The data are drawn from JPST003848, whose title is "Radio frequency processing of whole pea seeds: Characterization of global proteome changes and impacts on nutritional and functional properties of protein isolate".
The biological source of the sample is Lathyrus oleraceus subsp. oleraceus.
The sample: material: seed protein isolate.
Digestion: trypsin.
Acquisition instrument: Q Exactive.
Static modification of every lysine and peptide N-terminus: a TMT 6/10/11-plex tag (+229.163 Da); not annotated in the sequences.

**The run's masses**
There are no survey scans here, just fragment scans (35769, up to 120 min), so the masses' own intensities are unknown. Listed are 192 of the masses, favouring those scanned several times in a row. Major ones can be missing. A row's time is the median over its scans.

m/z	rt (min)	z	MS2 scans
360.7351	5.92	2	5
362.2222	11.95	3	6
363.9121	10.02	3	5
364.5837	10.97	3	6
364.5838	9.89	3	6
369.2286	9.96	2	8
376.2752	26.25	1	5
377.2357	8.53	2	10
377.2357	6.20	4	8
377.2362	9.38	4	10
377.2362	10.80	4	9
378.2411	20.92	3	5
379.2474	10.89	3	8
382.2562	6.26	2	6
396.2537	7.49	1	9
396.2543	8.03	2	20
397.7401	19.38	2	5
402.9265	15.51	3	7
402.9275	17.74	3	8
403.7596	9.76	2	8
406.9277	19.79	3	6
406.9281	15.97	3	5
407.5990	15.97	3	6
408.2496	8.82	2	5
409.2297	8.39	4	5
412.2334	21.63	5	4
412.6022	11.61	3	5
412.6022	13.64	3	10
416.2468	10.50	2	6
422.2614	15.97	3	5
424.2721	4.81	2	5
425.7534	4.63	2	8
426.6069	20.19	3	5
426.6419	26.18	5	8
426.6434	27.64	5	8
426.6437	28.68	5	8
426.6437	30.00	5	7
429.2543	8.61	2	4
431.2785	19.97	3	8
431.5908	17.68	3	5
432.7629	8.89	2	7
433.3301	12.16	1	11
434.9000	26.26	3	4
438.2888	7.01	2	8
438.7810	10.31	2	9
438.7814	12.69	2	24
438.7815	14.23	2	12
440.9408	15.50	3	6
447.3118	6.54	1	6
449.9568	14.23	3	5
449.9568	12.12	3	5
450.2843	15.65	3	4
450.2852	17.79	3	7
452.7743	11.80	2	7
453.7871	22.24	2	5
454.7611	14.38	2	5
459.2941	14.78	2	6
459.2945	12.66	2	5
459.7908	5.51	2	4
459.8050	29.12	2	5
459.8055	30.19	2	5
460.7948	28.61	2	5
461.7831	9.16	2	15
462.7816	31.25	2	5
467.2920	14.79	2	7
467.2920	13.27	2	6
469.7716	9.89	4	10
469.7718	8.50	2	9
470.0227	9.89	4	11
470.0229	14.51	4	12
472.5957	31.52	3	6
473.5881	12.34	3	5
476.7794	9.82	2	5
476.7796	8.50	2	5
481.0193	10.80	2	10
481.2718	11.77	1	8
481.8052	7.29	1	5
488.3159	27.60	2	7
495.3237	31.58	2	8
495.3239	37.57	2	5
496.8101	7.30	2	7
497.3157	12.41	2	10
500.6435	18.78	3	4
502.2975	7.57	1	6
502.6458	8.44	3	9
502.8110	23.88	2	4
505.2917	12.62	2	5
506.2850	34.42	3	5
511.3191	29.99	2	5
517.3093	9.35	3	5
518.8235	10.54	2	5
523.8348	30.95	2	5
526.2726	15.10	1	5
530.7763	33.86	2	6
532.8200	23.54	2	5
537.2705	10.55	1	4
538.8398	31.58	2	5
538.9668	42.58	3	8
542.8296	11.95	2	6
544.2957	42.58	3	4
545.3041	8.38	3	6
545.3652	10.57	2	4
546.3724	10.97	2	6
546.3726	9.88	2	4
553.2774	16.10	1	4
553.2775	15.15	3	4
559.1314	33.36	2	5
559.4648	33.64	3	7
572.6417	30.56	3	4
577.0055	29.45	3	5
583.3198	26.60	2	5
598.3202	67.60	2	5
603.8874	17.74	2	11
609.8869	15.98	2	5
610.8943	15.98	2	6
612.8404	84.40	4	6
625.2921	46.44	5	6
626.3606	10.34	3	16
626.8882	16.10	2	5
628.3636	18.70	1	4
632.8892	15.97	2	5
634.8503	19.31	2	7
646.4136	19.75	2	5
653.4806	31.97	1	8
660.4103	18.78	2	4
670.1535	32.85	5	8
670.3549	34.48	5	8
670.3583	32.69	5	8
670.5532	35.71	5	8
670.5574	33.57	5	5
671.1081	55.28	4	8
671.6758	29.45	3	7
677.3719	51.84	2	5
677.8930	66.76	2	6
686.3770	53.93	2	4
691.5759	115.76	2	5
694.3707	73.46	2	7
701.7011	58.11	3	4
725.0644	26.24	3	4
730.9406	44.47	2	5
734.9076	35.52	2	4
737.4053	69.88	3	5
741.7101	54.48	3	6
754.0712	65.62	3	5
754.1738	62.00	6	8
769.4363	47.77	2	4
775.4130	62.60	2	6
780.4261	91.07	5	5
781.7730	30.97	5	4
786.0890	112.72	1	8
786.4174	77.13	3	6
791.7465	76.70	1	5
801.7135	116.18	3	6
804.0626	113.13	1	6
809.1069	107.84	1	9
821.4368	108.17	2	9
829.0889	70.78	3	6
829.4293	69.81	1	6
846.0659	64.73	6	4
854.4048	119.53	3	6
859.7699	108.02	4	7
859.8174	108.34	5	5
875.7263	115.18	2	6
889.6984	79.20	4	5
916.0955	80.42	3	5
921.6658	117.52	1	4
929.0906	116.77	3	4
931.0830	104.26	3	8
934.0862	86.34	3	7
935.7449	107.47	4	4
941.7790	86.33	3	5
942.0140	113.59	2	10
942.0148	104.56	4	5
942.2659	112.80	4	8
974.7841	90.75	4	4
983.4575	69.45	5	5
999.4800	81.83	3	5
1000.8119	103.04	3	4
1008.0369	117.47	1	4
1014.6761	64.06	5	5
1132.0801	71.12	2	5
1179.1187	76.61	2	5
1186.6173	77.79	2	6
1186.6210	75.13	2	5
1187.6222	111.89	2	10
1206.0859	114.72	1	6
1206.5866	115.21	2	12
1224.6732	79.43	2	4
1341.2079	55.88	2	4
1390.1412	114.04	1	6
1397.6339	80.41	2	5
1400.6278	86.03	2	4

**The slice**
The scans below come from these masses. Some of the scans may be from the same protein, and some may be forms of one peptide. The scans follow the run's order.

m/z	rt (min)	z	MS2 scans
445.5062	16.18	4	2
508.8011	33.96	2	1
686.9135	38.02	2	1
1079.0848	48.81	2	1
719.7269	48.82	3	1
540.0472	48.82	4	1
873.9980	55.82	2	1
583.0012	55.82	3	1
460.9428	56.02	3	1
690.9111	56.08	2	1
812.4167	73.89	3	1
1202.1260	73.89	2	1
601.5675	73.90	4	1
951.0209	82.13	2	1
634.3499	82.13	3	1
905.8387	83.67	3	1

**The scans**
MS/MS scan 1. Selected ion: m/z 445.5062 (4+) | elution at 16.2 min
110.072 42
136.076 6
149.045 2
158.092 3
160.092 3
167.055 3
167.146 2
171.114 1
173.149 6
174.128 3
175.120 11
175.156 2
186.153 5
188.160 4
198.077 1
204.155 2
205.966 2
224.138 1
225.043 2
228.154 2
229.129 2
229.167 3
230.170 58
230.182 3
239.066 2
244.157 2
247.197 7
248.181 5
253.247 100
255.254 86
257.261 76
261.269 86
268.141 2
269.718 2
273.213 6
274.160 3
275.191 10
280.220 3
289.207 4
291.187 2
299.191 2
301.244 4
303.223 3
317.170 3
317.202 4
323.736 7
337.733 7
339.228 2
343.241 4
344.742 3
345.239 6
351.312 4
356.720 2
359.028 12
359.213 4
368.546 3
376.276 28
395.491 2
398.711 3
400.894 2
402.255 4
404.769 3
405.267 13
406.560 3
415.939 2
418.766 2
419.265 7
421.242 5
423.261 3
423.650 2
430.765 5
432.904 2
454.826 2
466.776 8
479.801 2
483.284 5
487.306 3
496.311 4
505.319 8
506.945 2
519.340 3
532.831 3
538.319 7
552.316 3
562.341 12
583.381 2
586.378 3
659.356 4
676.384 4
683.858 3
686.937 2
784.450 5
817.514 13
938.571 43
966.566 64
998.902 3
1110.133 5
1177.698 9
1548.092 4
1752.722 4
Peptide call: SKYEHNGEK (confident)
Labelled peaks:
- 376.276: y1 +K
- 505.319: y2 +E
- 562.341: y3 +G
- 676.384: y4 +N
- 317.202: b1 +S
- 337.733: b2(2+) +K
- 419.265: b3(2+) +Y
- 966.566: b4 +E
- 552.316: b5(2+) +H
- 368.546: b5(3+)
- 406.560: b6(3+) +N
- 487.306: y2-H2O
- 244.157: y2-H2O(2+)
- 659.356: y4-NH3
- 398.711: y5-NH3(2+)
- 289.207: a1
- 938.571: a4
- 110.072: imm. H
- 136.076: imm. Y
- 230.170: whole tag

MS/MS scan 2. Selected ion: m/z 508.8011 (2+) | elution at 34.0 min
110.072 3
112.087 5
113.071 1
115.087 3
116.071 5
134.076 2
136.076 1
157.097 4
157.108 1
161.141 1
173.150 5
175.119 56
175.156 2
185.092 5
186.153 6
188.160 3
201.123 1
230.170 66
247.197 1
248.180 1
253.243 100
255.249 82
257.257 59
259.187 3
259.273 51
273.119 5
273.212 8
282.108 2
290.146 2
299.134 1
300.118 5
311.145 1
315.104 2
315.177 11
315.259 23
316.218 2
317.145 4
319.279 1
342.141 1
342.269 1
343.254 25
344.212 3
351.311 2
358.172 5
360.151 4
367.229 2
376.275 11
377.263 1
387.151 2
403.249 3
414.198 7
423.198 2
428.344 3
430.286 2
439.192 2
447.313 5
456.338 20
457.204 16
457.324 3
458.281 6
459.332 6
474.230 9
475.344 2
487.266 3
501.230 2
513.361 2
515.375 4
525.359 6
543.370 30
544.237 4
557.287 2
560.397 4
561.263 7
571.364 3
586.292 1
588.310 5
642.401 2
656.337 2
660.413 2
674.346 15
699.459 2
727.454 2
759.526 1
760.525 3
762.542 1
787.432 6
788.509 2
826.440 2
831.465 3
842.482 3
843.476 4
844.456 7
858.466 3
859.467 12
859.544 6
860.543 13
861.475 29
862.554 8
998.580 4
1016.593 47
Peptide call: ILSPSDR (possible); else LLSPSDR (possible)
The I/L forms fit the peaks equally well.
Labelled peaks, taking the likeliest candidate:
- 175.119: y1 +R
- 290.146: y2 +D
- 474.230: y4 +PS
- 561.263: y5 +S
- 674.346: y6 +L
- 343.254: b1 +I
- 456.338: b2 +L
- 543.370: b3 +S
- 727.454: b5 +PS
- 842.482: b6 +D
- 157.108: y1-H2O
- 273.119: y2-NH3
- 360.151: y3-NH3
- 457.204: y4-NH3
- 544.237: y5-NH3
- 656.337: y6-H2O
- 525.359: b3-H2O
- 315.259: a1
- 428.344: a2
- 515.375: a3
- 699.459: a5
- 1016.593: prec
- 282.108: internal-PSD-H2O
- 300.118: internal-PSD
- 387.151: internal-SPSD
- 112.087: imm. R-NH3
- 230.170: whole tag

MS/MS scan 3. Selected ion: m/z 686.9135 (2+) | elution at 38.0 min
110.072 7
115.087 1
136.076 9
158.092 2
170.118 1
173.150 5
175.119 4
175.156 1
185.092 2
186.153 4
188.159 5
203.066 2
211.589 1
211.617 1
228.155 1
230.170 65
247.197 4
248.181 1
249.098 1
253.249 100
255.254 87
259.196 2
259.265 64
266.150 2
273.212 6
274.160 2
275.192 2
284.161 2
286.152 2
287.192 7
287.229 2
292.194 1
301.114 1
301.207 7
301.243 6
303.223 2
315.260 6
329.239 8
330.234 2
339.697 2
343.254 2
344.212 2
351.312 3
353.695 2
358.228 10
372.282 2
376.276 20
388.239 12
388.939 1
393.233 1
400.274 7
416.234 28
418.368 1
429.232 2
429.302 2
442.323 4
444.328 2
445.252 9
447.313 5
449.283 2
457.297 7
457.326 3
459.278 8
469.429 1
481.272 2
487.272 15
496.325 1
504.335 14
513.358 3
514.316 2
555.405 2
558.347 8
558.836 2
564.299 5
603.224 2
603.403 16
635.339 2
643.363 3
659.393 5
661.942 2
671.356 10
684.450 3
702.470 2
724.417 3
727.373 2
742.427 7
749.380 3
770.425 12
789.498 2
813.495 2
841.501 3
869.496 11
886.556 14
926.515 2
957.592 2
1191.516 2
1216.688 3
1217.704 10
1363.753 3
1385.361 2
Peptide call: GEAPSVVGAK (confident)
Labelled peaks:
- 376.276: y1 +K
- 447.313: y2 +A
- 504.335: y3 +G
- 603.403: y4 +V
- 702.470: y5 +V
- 789.498: y6 +S
- 886.556: y7 +P
- 957.592: y8 +A
- 287.192: b1 +G
- 416.234: b2 +E
- 487.272: b3 +A
- 671.356: b5 +PS
- 770.425: b6 +V
- 869.496: b7 +V
- 926.515: b8 +G
- 429.302: y2-H2O
- 259.196: a1
- 388.239: a2
- 459.278: a3
- 643.363: a5
- 742.427: a6
- 841.501: a7
- 266.150: internal-PSV-H2O
- 284.161: internal-PSV
- 230.170: whole tag

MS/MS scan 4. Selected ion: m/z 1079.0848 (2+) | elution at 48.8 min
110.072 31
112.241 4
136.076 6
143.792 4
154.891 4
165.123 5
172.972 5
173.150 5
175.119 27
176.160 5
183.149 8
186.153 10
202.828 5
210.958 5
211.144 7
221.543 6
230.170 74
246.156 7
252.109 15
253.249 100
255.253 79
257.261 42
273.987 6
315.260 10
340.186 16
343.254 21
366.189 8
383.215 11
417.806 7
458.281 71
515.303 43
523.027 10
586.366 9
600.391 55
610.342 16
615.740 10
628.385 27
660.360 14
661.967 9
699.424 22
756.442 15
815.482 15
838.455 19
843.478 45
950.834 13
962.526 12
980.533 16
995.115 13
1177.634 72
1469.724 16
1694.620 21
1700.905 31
Peptide call: LDGLAGSHPIEVEINHAR (confident)
Labelled peaks:
- 175.119: y1 +R
- 246.156: y2 +A
- 383.215: y3 +H
- 610.342: y5 +IN
- 838.455: y7 +VE
- 1177.634: y10 +PIE
- 343.254: b1 +L
- 458.281: b2 +D
- 515.303: b3 +G
- 628.385: b4 +L
- 699.424: b5 +A
- 756.442: b6 +G
- 843.478: b7 +S
- 980.533: b8 +H
- 660.360: b11(2+) +PIE
- 366.189: y3-NH3
- 962.526: b8-H2O
- 315.260: a1
- 600.391: a4
- 815.482: a7
- 183.149: internal-PI-CO
- 211.144: internal-PI
- 252.109: internal-NH
- 340.186: internal-PIE
- 110.072: imm. H
- 230.170: whole tag

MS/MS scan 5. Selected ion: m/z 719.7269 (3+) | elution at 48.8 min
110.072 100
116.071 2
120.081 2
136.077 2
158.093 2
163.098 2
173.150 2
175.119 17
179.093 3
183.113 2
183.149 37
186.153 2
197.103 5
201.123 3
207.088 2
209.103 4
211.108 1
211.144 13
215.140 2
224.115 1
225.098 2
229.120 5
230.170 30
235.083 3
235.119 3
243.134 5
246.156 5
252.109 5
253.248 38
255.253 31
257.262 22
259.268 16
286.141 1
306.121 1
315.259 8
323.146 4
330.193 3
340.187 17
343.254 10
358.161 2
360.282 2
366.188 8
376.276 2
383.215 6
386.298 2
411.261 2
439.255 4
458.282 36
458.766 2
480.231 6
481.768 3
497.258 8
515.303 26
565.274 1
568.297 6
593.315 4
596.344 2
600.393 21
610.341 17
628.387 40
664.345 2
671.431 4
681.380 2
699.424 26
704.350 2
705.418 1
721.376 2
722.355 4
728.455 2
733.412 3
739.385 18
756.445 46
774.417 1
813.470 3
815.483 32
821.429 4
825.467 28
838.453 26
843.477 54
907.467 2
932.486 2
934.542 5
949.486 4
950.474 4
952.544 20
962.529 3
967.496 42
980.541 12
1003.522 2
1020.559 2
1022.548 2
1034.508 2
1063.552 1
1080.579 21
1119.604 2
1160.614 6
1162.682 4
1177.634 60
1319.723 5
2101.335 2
Same neutral mass as scan 4, at another charge and at about the same time. Shared peaks include that scan's b7, b8, y1, y2, y3, y5, y7 and y10.
Peptide call: LDGLAGSHPIEVEINHAR (confident)
Labelled peaks:
- 175.119: y1 +R
- 246.156: y2 +A
- 383.215: y3 +H
- 497.258: y4 +N
- 610.341: y5 +I
- 739.385: y6 +E
- 838.453: y7 +V
- 967.496: y8 +E
- 1080.579: y9 +I
- 1177.634: y10 +P
- 343.254: b1 +L
- 458.282: b2 +D
- 515.303: b3 +G
- 628.387: b4 +L
- 699.424: b5 +A
- 756.445: b6 +G
- 843.477: b7 +S
- 980.541: b8 +H
- 1319.723: b11 +PIE
- 774.417: b13(2+) +VE
- 158.093: y1-NH3
- 366.188: y3-NH3
- 480.231: y4-NH3
- 593.315: y5-NH3
- 721.376: y6-H2O
- 722.355: y6-NH3
- 821.429: y7-NH3
- 949.486: y8-H2O
- 950.474: y8-NH3
- 1063.552: y9-NH3
- 1160.614: y10-NH3
- 825.467: b7-H2O
- 962.529: b8-H2O
- 481.768: b8-H2O(2+)
- 315.259: a1
- 600.393: a4
- 671.431: a5
- 728.455: a6
- 815.483: a7
- 952.544: a8
- 183.149: internal-PI-CO
- 197.103: internal-SH-CO
- 201.123: internal-EV-CO
- 207.088: internal-SH-H2O
- 209.103: internal-HA
- 211.108: internal-EV-H2O
- 211.144: internal-PI
- 215.140: internal-IE-CO
- 224.115: internal-NH-CO
- 225.098: internal-SH
- 229.120: internal-EV
- 235.119: internal-HP
- 243.134: internal-IE
- 252.109: internal-NH
- 286.141: internal-DGL
- 323.146: internal-NHA
- 340.187: internal-PIE
- 358.161: internal-EVE
- 439.255: internal-PIEV
- 568.297: internal-PIEVE
- 681.380: internal-PIEVEI
- 110.072: imm. H
- 230.170: whole tag

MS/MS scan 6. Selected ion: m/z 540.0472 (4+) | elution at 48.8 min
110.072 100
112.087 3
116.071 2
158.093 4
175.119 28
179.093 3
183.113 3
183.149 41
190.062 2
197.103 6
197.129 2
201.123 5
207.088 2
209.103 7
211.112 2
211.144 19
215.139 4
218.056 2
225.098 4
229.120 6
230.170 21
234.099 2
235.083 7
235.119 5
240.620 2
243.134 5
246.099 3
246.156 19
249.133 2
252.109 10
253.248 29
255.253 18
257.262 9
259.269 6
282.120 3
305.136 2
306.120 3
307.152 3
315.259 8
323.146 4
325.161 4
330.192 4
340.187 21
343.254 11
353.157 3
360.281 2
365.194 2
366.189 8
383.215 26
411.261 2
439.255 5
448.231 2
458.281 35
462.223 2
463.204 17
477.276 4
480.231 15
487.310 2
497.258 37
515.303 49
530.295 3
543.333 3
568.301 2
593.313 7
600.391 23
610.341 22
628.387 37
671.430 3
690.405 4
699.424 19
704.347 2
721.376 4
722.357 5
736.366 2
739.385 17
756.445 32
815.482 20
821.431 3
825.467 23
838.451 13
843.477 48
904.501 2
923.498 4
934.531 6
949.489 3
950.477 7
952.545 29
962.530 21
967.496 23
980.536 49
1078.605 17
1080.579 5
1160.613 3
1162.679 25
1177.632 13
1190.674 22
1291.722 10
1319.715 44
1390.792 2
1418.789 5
The same neutral mass as scan 5, at another charge and at about the same time. The peaks in common include that scan's y3, y4, y5, y6, y7, y8, y9 and y10.
Peptide call: LDGLAGSHPIEVEINHAR (confident)
Labelled peaks:
- 175.119: y1 +R
- 246.156: y2 +A
- 383.215: y3 +H
- 497.258: y4 +N
- 249.133: y4(2+)
- 610.341: y5 +I
- 739.385: y6 +E
- 838.451: y7 +V
- 967.496: y8 +E
- 1080.579: y9 +I
- 1177.632: y10 +P
- 343.254: b1 +L
- 458.281: b2 +D
- 515.303: b3 +G
- 628.387: b4 +L
- 699.424: b5 +A
- 756.445: b6 +G
- 843.477: b7 +S
- 980.536: b8 +H
- 1190.674: b10 +PI
- 1319.715: b11 +E
- 1418.789: b12 +V
- 158.093: y1-NH3
- 366.189: y3-NH3
- 480.231: y4-NH3
- 240.620: y4-NH3(2+)
- 593.313: y5-NH3
- 721.376: y6-H2O
- 722.357: y6-NH3
- 821.431: y7-NH3
- 949.489: y8-H2O
- 950.477: y8-NH3
- 1160.613: y10-NH3
- 825.467: b7-H2O
- 962.530: b8-H2O
- 530.295: b9-H2O(2+)
- 315.259: a1
- 487.310: a3
- 600.391: a4
- 671.430: a5
- 815.482: a7
- 952.545: a8
- 1162.679: a10
- 1291.722: a11
- 1390.792: a12
- 183.149: internal-PI-CO
- 197.103: internal-SH-CO
- 201.123: internal-EV-CO
- 207.088: internal-SH-H2O
- 209.103: internal-HA
- 211.144: internal-PI
- 215.139: internal-IE-CO
- 225.098: internal-SH
- 229.120: internal-EV
- 235.119: internal-HP
- 243.134: internal-IE
- 252.109: internal-NH
- 282.120: internal-GSH
- 323.146: internal-NHA
- 340.187: internal-PIE
- 353.157: internal-AGSH
- 365.194: internal-INH
- 439.255: internal-PIEV
- 568.301: internal-PIEVE
- 110.072: imm. H
- 112.087: imm. R-NH3
- 230.170: whole tag

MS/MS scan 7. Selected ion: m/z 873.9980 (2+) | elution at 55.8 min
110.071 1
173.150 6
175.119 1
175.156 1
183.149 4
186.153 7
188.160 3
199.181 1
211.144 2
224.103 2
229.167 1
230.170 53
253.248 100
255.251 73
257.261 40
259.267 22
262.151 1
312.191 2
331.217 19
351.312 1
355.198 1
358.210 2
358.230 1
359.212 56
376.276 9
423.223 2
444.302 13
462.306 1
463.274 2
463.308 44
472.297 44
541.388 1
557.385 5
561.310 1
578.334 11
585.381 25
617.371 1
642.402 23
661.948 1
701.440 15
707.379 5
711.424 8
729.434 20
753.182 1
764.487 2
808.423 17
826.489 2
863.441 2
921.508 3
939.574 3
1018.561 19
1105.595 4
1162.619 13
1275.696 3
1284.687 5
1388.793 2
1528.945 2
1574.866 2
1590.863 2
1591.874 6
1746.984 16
Peptide call: ELLGSPITEDSK (confident)
Labelled peaks:
- 376.276: y1 +K
- 463.308: y2 +S
- 578.334: y3 +D
- 707.379: y4 +E
- 808.423: y5 +T
- 921.508: y6 +I
- 1018.561: y7 +P
- 1105.595: y8 +S
- 1162.619: y9 +G
- 1275.696: y10 +L
- 1388.793: y11 +L
- 359.212: b1 +E
- 472.297: b2 +L
- 585.381: b3 +L
- 642.402: b4 +G
- 729.434: b5 +S
- 826.489: b6 +P
- 939.574: b7 +I
- 1284.687: b10 +TED
- 561.310: y3-NH3
- 711.424: b5-H2O
- 331.217: a1
- 444.302: a2
- 557.385: a3
- 701.440: a5
- 1746.984: prec
- 183.149: internal-PI-CO
- 211.144: internal-PI
- 312.191: internal-PIT
- 355.198: internal-LGSP
- 230.170: whole tag

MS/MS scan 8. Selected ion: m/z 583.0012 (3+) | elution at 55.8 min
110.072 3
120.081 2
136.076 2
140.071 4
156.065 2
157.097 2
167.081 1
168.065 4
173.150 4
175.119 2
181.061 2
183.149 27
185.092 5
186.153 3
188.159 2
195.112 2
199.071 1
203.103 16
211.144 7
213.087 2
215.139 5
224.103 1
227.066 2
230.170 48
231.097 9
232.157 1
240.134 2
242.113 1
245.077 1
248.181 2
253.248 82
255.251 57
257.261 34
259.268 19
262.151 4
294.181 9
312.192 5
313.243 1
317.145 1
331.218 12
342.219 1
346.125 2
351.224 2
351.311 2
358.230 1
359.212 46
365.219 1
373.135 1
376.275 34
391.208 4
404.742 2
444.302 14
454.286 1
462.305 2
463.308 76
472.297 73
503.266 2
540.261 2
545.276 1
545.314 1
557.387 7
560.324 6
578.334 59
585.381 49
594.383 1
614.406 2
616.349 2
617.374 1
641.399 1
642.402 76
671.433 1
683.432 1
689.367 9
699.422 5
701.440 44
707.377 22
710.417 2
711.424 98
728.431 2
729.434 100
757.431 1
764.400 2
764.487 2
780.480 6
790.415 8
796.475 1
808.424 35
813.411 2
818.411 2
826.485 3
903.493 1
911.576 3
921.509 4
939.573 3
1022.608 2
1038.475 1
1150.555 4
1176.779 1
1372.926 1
The same neutral mass as scan 7, in a different charge state and at about the same time. The peaks in common include scan 7's b6, b7, y1, y2, y3, y4, y5 and y6.
Peptide call: ELLGSPITEDSK (confident)
Labelled peaks:
- 376.275: y1 +K
- 463.308: y2 +S
- 232.157: y2(2+)
- 578.334: y3 +D
- 707.377: y4 +E
- 808.424: y5 +T
- 921.509: y6 +I
- 359.212: b1 +E
- 472.297: b2 +L
- 585.381: b3 +L
- 642.402: b4 +G
- 729.434: b5 +S
- 826.485: b6 +P
- 939.573: b7 +I
- 560.324: y3-H2O
- 689.367: y4-H2O
- 790.415: y5-H2O
- 903.493: y6-H2O
- 454.286: b2-H2O
- 711.424: b5-H2O
- 1022.608: b8-H2O
- 331.218: a1
- 444.302: a2
- 557.387: a3
- 614.406: a4
- 701.440: a5
- 911.576: a7
- 157.097: internal-SP-CO
- 167.081: internal-SP-H2O
- 183.149: internal-PI-CO
- 185.092: internal-SP
- 203.103: internal-TE-CO
- 211.144: internal-PI
- 213.087: internal-TE-H2O
- 215.139: internal-IT
- 224.103: internal-GSP-H2O
- 227.066: internal-ED-H2O
- 231.097: internal-TE
- 242.113: internal-GSP
- 245.077: internal-ED
- 294.181: internal-PIT-H2O
- 312.192: internal-PIT
- 346.125: internal-TED
- 230.170: whole tag

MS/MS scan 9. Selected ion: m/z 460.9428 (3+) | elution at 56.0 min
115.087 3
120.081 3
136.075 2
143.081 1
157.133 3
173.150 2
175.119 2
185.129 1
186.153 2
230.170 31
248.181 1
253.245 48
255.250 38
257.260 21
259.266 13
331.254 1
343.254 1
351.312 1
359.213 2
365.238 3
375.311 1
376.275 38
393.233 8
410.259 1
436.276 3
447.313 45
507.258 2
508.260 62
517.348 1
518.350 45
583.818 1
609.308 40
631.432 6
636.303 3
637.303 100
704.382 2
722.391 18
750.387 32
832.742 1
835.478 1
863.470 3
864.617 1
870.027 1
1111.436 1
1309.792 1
Peptide call: YDELLAAK (confident)
Labelled peaks:
- 376.275: y1 +K
- 447.313: y2 +A
- 518.350: y3 +A
- 631.432: y4 +L
- 393.233: b1 +Y
- 508.260: b2 +D
- 637.303: b3 +E
- 750.387: b4 +L
- 863.470: b5 +L
- 365.238: a1
- 609.308: a3
- 722.391: a4
- 835.478: a5
- 115.087: internal-AA-CO
- 143.081: internal-AA
- 157.133: internal-LA-CO
- 185.129: internal-LA
- 136.075: imm. Y
- 230.170: whole tag

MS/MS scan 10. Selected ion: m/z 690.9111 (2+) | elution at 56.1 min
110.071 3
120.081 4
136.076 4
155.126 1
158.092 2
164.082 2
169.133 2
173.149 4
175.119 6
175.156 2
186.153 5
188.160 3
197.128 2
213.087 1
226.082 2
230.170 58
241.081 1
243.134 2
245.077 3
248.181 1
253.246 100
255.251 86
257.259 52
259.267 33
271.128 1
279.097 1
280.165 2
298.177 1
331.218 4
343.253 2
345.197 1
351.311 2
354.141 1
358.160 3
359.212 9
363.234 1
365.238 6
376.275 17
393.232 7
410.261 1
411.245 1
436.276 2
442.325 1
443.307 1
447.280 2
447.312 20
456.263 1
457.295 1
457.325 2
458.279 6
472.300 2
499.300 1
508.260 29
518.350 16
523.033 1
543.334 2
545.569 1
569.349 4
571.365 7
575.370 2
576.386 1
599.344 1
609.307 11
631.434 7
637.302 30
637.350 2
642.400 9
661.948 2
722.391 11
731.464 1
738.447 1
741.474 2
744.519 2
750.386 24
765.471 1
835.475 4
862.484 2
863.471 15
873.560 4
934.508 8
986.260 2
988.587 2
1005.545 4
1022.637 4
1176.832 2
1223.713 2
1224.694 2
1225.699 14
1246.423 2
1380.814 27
Same neutral mass as scan 9, in a different charge state and at about the same time. Recurring here: that scan's b2, b3, b4, b5, y1, y2, y3 and y4.
Peptide call: YDELLAAK (confident)
Labelled peaks:
- 376.275: y1 +K
- 447.312: y2 +A
- 518.350: y3 +A
- 631.434: y4 +L
- 744.519: y5 +L
- 873.560: y6 +E
- 988.587: y7 +D
- 393.232: b1 +Y
- 508.260: b2 +D
- 637.302: b3 +E
- 750.386: b4 +L
- 863.471: b5 +L
- 934.508: b6 +A
- 1005.545: b7 +A
- 365.238: a1
- 609.307: a3
- 722.391: a4
- 835.475: a5
- 1380.814: prec
- 358.160: internal-DEL
- 136.076: imm. Y
- 230.170: whole tag

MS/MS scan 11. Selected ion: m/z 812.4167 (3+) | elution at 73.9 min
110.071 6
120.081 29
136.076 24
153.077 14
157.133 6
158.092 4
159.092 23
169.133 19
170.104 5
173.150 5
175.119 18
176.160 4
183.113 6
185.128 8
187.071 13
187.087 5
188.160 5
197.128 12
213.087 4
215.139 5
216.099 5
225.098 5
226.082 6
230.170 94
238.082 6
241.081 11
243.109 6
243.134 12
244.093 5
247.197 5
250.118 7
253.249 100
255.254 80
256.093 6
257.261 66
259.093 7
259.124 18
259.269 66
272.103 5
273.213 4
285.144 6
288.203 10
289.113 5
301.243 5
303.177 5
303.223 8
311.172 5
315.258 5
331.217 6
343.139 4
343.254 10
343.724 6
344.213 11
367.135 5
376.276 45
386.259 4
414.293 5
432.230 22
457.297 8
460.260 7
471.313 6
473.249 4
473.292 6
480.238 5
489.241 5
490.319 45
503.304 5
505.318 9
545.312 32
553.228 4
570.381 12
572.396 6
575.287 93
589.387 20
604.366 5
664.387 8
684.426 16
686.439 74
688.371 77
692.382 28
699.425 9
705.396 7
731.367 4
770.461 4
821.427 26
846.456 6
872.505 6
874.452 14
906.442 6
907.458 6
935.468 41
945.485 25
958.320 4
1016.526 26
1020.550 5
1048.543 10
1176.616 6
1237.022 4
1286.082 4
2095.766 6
Peptide call: none found

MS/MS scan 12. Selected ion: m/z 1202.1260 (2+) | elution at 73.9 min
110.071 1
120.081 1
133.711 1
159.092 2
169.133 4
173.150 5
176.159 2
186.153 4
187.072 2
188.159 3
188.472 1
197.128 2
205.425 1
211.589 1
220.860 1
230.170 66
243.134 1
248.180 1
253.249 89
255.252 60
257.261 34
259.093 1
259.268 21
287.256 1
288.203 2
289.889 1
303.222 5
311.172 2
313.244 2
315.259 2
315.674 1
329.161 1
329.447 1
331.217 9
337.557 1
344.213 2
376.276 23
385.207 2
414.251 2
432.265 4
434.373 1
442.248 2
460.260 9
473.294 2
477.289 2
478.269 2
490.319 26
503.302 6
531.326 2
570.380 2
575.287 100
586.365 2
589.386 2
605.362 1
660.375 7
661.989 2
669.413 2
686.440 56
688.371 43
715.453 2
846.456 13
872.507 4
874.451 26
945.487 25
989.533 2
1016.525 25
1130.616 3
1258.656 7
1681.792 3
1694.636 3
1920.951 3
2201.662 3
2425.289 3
Peptide call: TEDLWAALEEGSGEPVNK (confident)
Labelled peaks:
- 376.276: y1 +K
- 490.319: y2 +N
- 589.386: y3 +V
- 686.440: y4 +P
- 872.507: y6 +GE
- 331.217: b1 +T
- 460.260: b2 +E
- 575.287: b3 +D
- 688.371: b4 +L
- 874.451: b5 +W
- 945.487: b6 +A
- 1016.525: b7 +A
- 1258.656: b9 +LE
- 473.294: y2-NH3
- 669.413: y4-NH3
- 442.248: b2-H2O
- 303.222: a1
- 432.265: a2
- 660.375: a4
- 846.456: a5
- 169.133: internal-PV-CO
- 187.072: internal-EG
- 197.128: internal-PV
- 243.134: internal-LE
- 259.093: internal-EE
- 311.172: internal-PVN
- 329.161: internal-WAA
- 385.207: internal-AALE
- 159.092: imm. W
- 230.170: whole tag

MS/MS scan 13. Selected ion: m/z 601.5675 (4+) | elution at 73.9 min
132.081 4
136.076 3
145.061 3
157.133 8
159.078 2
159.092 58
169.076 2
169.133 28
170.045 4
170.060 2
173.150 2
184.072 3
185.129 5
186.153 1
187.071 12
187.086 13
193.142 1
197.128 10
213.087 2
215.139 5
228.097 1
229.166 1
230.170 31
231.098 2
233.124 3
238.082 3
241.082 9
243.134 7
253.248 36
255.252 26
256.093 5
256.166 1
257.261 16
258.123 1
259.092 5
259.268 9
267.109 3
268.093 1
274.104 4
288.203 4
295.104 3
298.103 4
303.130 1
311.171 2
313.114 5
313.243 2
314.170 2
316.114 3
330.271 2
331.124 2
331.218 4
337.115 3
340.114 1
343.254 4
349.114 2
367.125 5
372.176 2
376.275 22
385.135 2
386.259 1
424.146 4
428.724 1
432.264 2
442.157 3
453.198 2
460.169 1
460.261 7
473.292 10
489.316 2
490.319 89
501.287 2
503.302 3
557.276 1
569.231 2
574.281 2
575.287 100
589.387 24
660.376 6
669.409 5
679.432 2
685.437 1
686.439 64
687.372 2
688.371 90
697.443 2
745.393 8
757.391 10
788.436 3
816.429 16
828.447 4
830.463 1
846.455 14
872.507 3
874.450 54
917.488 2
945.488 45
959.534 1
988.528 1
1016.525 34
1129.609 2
The same neutral mass as scan 12, in a different charge state and at about the same time. Shared peaks include scan 12's b5, b6, b7, y1, y2, y3, y4 and y6.
Peptide call: TEDLWAALEEGSGEPVNK (confident)
Labelled peaks:
- 376.275: y1 +K
- 490.319: y2 +N
- 589.387: y3 +V
- 686.439: y4 +P
- 872.507: y6 +GE
- 959.534: y7 +S
- 331.218: b1 +T
- 460.261: b2 +E
- 575.287: b3 +D
- 688.371: b4 +L
- 874.450: b5 +W
- 945.488: b6 +A
- 1016.525: b7 +A
- 1129.609: b8 +L
- 473.292: y2-NH3
- 669.409: y4-NH3
- 557.276: b3-H2O
- 432.264: a2
- 660.376: a4
- 846.455: a5
- 917.488: a6
- 988.528: a7
- 145.061: internal-GS
- 157.133: internal-AL-CO
- 159.078: internal-EG-CO
- 169.133: internal-PV-CO
- 185.129: internal-AL
- 187.071: internal-EG
- 197.128: internal-PV
- 215.139: internal-LE-CO
- 231.098: internal-EE-CO
- 241.082: internal-EE-H2O
- 243.134: internal-LE
- 256.093: internal-EGS-H2O
- 256.166: internal-AAL
- 258.123: internal-WA
- 259.092: internal-EE
- 274.104: internal-EGS
- 298.103: internal-EEG-H2O
- 311.171: internal-PVN
- 314.170: internal-ALE
- 316.114: internal-EEG
- 331.124: internal-EGSG
- 372.176: internal-LEE
- 159.092: imm. W
- 230.170: whole tag

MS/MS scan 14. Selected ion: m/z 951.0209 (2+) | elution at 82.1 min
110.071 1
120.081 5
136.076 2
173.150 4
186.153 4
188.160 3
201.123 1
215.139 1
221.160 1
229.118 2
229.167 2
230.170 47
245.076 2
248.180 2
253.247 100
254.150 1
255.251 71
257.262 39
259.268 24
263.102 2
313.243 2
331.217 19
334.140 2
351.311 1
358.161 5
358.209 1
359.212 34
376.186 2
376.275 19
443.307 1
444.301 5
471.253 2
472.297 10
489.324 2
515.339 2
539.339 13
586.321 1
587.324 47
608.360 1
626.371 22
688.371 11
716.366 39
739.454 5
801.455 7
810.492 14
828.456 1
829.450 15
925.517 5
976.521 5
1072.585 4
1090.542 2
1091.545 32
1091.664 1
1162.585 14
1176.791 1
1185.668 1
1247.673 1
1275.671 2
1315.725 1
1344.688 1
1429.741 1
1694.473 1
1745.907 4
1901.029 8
Peptide call: EIDEIFDAISYK (confident)
Labelled peaks:
- 376.275: y1 +K
- 539.339: y2 +Y
- 626.371: y3 +S
- 739.454: y4 +I
- 810.492: y5 +A
- 925.517: y6 +D
- 1072.585: y7 +F
- 1185.668: y8 +I
- 1429.741: y10 +DE
- 359.212: b1 +E
- 472.297: b2 +I
- 587.324: b3 +D
- 716.366: b4 +E
- 829.450: b5 +I
- 976.521: b6 +F
- 1091.545: b7 +D
- 1162.585: b8 +A
- 1275.671: b9 +I
- 608.360: y3-H2O
- 1344.688: b10-H2O
- 331.217: a1
- 444.301: a2
- 688.371: a4
- 801.455: a5
- 1247.673: a9
- 1901.029: prec
- 201.123: internal-IS
- 229.118: internal-ID
- 245.076: internal-DE
- 263.102: internal-FD
- 334.140: internal-FDA
- 358.161: internal-IDE
- 376.186: internal-IFD
- 120.081: imm. F
- 136.076: imm. Y
- 230.170: whole tag

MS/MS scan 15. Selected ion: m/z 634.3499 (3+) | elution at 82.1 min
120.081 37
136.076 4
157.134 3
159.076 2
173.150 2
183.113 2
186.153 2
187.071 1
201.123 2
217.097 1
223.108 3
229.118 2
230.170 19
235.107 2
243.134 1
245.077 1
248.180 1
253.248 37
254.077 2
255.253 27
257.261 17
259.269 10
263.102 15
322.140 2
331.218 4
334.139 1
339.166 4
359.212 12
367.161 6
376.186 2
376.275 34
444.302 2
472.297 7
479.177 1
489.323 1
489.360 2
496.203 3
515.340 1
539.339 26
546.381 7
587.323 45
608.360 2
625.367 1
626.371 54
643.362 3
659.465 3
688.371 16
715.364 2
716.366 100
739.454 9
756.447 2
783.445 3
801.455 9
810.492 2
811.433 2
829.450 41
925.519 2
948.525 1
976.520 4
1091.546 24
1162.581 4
The same neutral mass as scan 14, at another charge and at about the same time. Recurring here: scan 14's b7, b8, y1, y2, y3, y4, y5 and y6.
Peptide call: EIDEIFDAISYK (confident)
Labelled peaks:
- 376.275: y1 +K
- 539.339: y2 +Y
- 626.371: y3 +S
- 739.454: y4 +I
- 810.492: y5 +A
- 925.519: y6 +D
- 359.212: b1 +E
- 472.297: b2 +I
- 587.323: b3 +D
- 716.366: b4 +E
- 829.450: b5 +I
- 976.520: b6 +F
- 1091.546: b7 +D
- 1162.581: b8 +A
- 608.360: y3-H2O
- 811.433: b5-H2O
- 331.218: a1
- 444.302: a2
- 688.371: a4
- 801.455: a5
- 948.525: a6
- 159.076: internal-DA-CO
- 183.113: internal-IS-H2O
- 187.071: internal-DA
- 201.123: internal-IS
- 229.118: internal-ID
- 235.107: internal-FD-CO
- 243.134: internal-EI
- 245.077: internal-DE
- 263.102: internal-FD
- 334.139: internal-FDA
- 376.186: internal-IFD
- 120.081: imm. F
- 136.076: imm. Y
- 230.170: whole tag

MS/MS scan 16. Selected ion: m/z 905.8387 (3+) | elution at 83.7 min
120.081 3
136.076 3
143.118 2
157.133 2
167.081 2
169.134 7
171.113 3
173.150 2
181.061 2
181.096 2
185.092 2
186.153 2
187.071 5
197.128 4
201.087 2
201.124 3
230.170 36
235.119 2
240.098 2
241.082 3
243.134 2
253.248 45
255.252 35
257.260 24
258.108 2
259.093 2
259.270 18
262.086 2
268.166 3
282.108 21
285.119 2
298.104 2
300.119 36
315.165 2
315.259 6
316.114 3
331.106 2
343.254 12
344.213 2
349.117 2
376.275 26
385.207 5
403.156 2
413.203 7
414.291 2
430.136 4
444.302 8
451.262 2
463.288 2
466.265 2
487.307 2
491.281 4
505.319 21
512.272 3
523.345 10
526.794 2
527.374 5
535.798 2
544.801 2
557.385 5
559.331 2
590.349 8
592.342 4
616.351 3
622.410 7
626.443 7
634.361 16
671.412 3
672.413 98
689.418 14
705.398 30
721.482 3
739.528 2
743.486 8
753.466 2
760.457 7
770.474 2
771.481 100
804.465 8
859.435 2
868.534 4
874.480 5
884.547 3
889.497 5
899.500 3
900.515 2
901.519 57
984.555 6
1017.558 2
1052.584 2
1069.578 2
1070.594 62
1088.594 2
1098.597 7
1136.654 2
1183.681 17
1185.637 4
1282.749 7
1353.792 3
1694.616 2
Peptide call: ITLDVPSDLVALSNM[Oxidation]PVAEEK (confident)
Labelled peaks:
- 376.275: y1 +K
- 505.319: y2 +E
- 634.361: y3 +E
- 705.398: y4 +A
- 804.465: y5 +V
- 901.519: y6 +P
- 451.262: y6(2+)
- 343.254: b1 +I
- 444.302: b2 +T
- 557.385: b3 +L
- 672.413: b4 +D
- 771.481: b5 +V
- 868.534: b6 +P
- 1070.594: b8 +SD
- 1183.681: b9 +L
- 1282.749: b10 +V
- 1353.792: b11 +A
- 487.307: y2-H2O
- 616.351: y3-H2O
- 984.555: y7-CH4SO
- 1098.597: y8-CH4SO
- 1185.637: y9-CH4SO
- 753.466: b5-H2O
- 1052.584: b8-H2O
- 315.259: a1
- 743.486: a5
- 143.118: internal-VA-CO
- 167.081: internal-PS-H2O
- 169.134: internal-VP-CO
- 171.113: internal-VA
- 185.092: internal-PS
- 197.128: internal-VP
- 201.087: internal-AE
- 201.124: internal-LS
- 241.082: internal-EE-H2O
- 259.093: internal-EE
- 262.086: internal-NM[Oxidation]
- 268.166: internal-PVA
- 282.108: internal-PSD-H2O
- 300.119: internal-PSD
- 315.165: internal-LSN
- 331.106: internal-SNM[Oxidation]-H2O
- 349.117: internal-SNM[Oxidation]
- 413.203: internal-PSDL
- 512.272: internal-PSDLV
- 230.170: whole tag

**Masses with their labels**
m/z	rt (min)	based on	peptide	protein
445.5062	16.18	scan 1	SKYEHNGEK	Aminopeptidase (A0A9D4WJM1)
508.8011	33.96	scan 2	ILSPSDR (I or L uncertain)	Aminopeptidase (A0A9D4WJM1)
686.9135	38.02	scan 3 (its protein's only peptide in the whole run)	GEAPSVVGAK	AMMECR1 domain-containing protein (A0A9D5AB90) (rests on one peptide)
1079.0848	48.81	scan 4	LDGLAGSHPIEVEINHAR	Aminopeptidase (A0A9D4WJM1)
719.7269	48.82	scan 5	LDGLAGSHPIEVEINHAR	Aminopeptidase (A0A9D4WJM1)
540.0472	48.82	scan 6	LDGLAGSHPIEVEINHAR	Aminopeptidase (A0A9D4WJM1)
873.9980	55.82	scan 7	ELLGSPITEDSK	Aminopeptidase (A0A9D4WJM1)
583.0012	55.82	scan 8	ELLGSPITEDSK	Aminopeptidase (A0A9D4WJM1)
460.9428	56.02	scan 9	YDELLAAK	Aminopeptidase (A0A9D4WJM1)
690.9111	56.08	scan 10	YDELLAAK	Aminopeptidase (A0A9D4WJM1)
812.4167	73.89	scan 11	no label	-
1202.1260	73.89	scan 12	TEDLWAALEEGSGEPVNK	Aminopeptidase (A0A9D4WJM1)
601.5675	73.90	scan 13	TEDLWAALEEGSGEPVNK	Aminopeptidase (A0A9D4WJM1)
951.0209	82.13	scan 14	EIDEIFDAISYK	Aminopeptidase (A0A9D4WJM1)
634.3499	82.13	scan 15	EIDEIFDAISYK	Aminopeptidase (A0A9D4WJM1)
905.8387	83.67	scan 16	ITLDVPSDLVALSNM[Oxidation]PVAEEK	Aminopeptidase (A0A9D4WJM1)

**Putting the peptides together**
- Scans 1, 2, 4, 5, 6, 7, 8, 9, 10, 12, 13, 14, 15 and 16: 8 peptides of Aminopeptidase (KIW84_051242, A0A9D4WJM1). These scans cover residues 173-181, 212-232, 416-445, 481-498, 569-580, 597-604 and 613-619 of its 926 residues.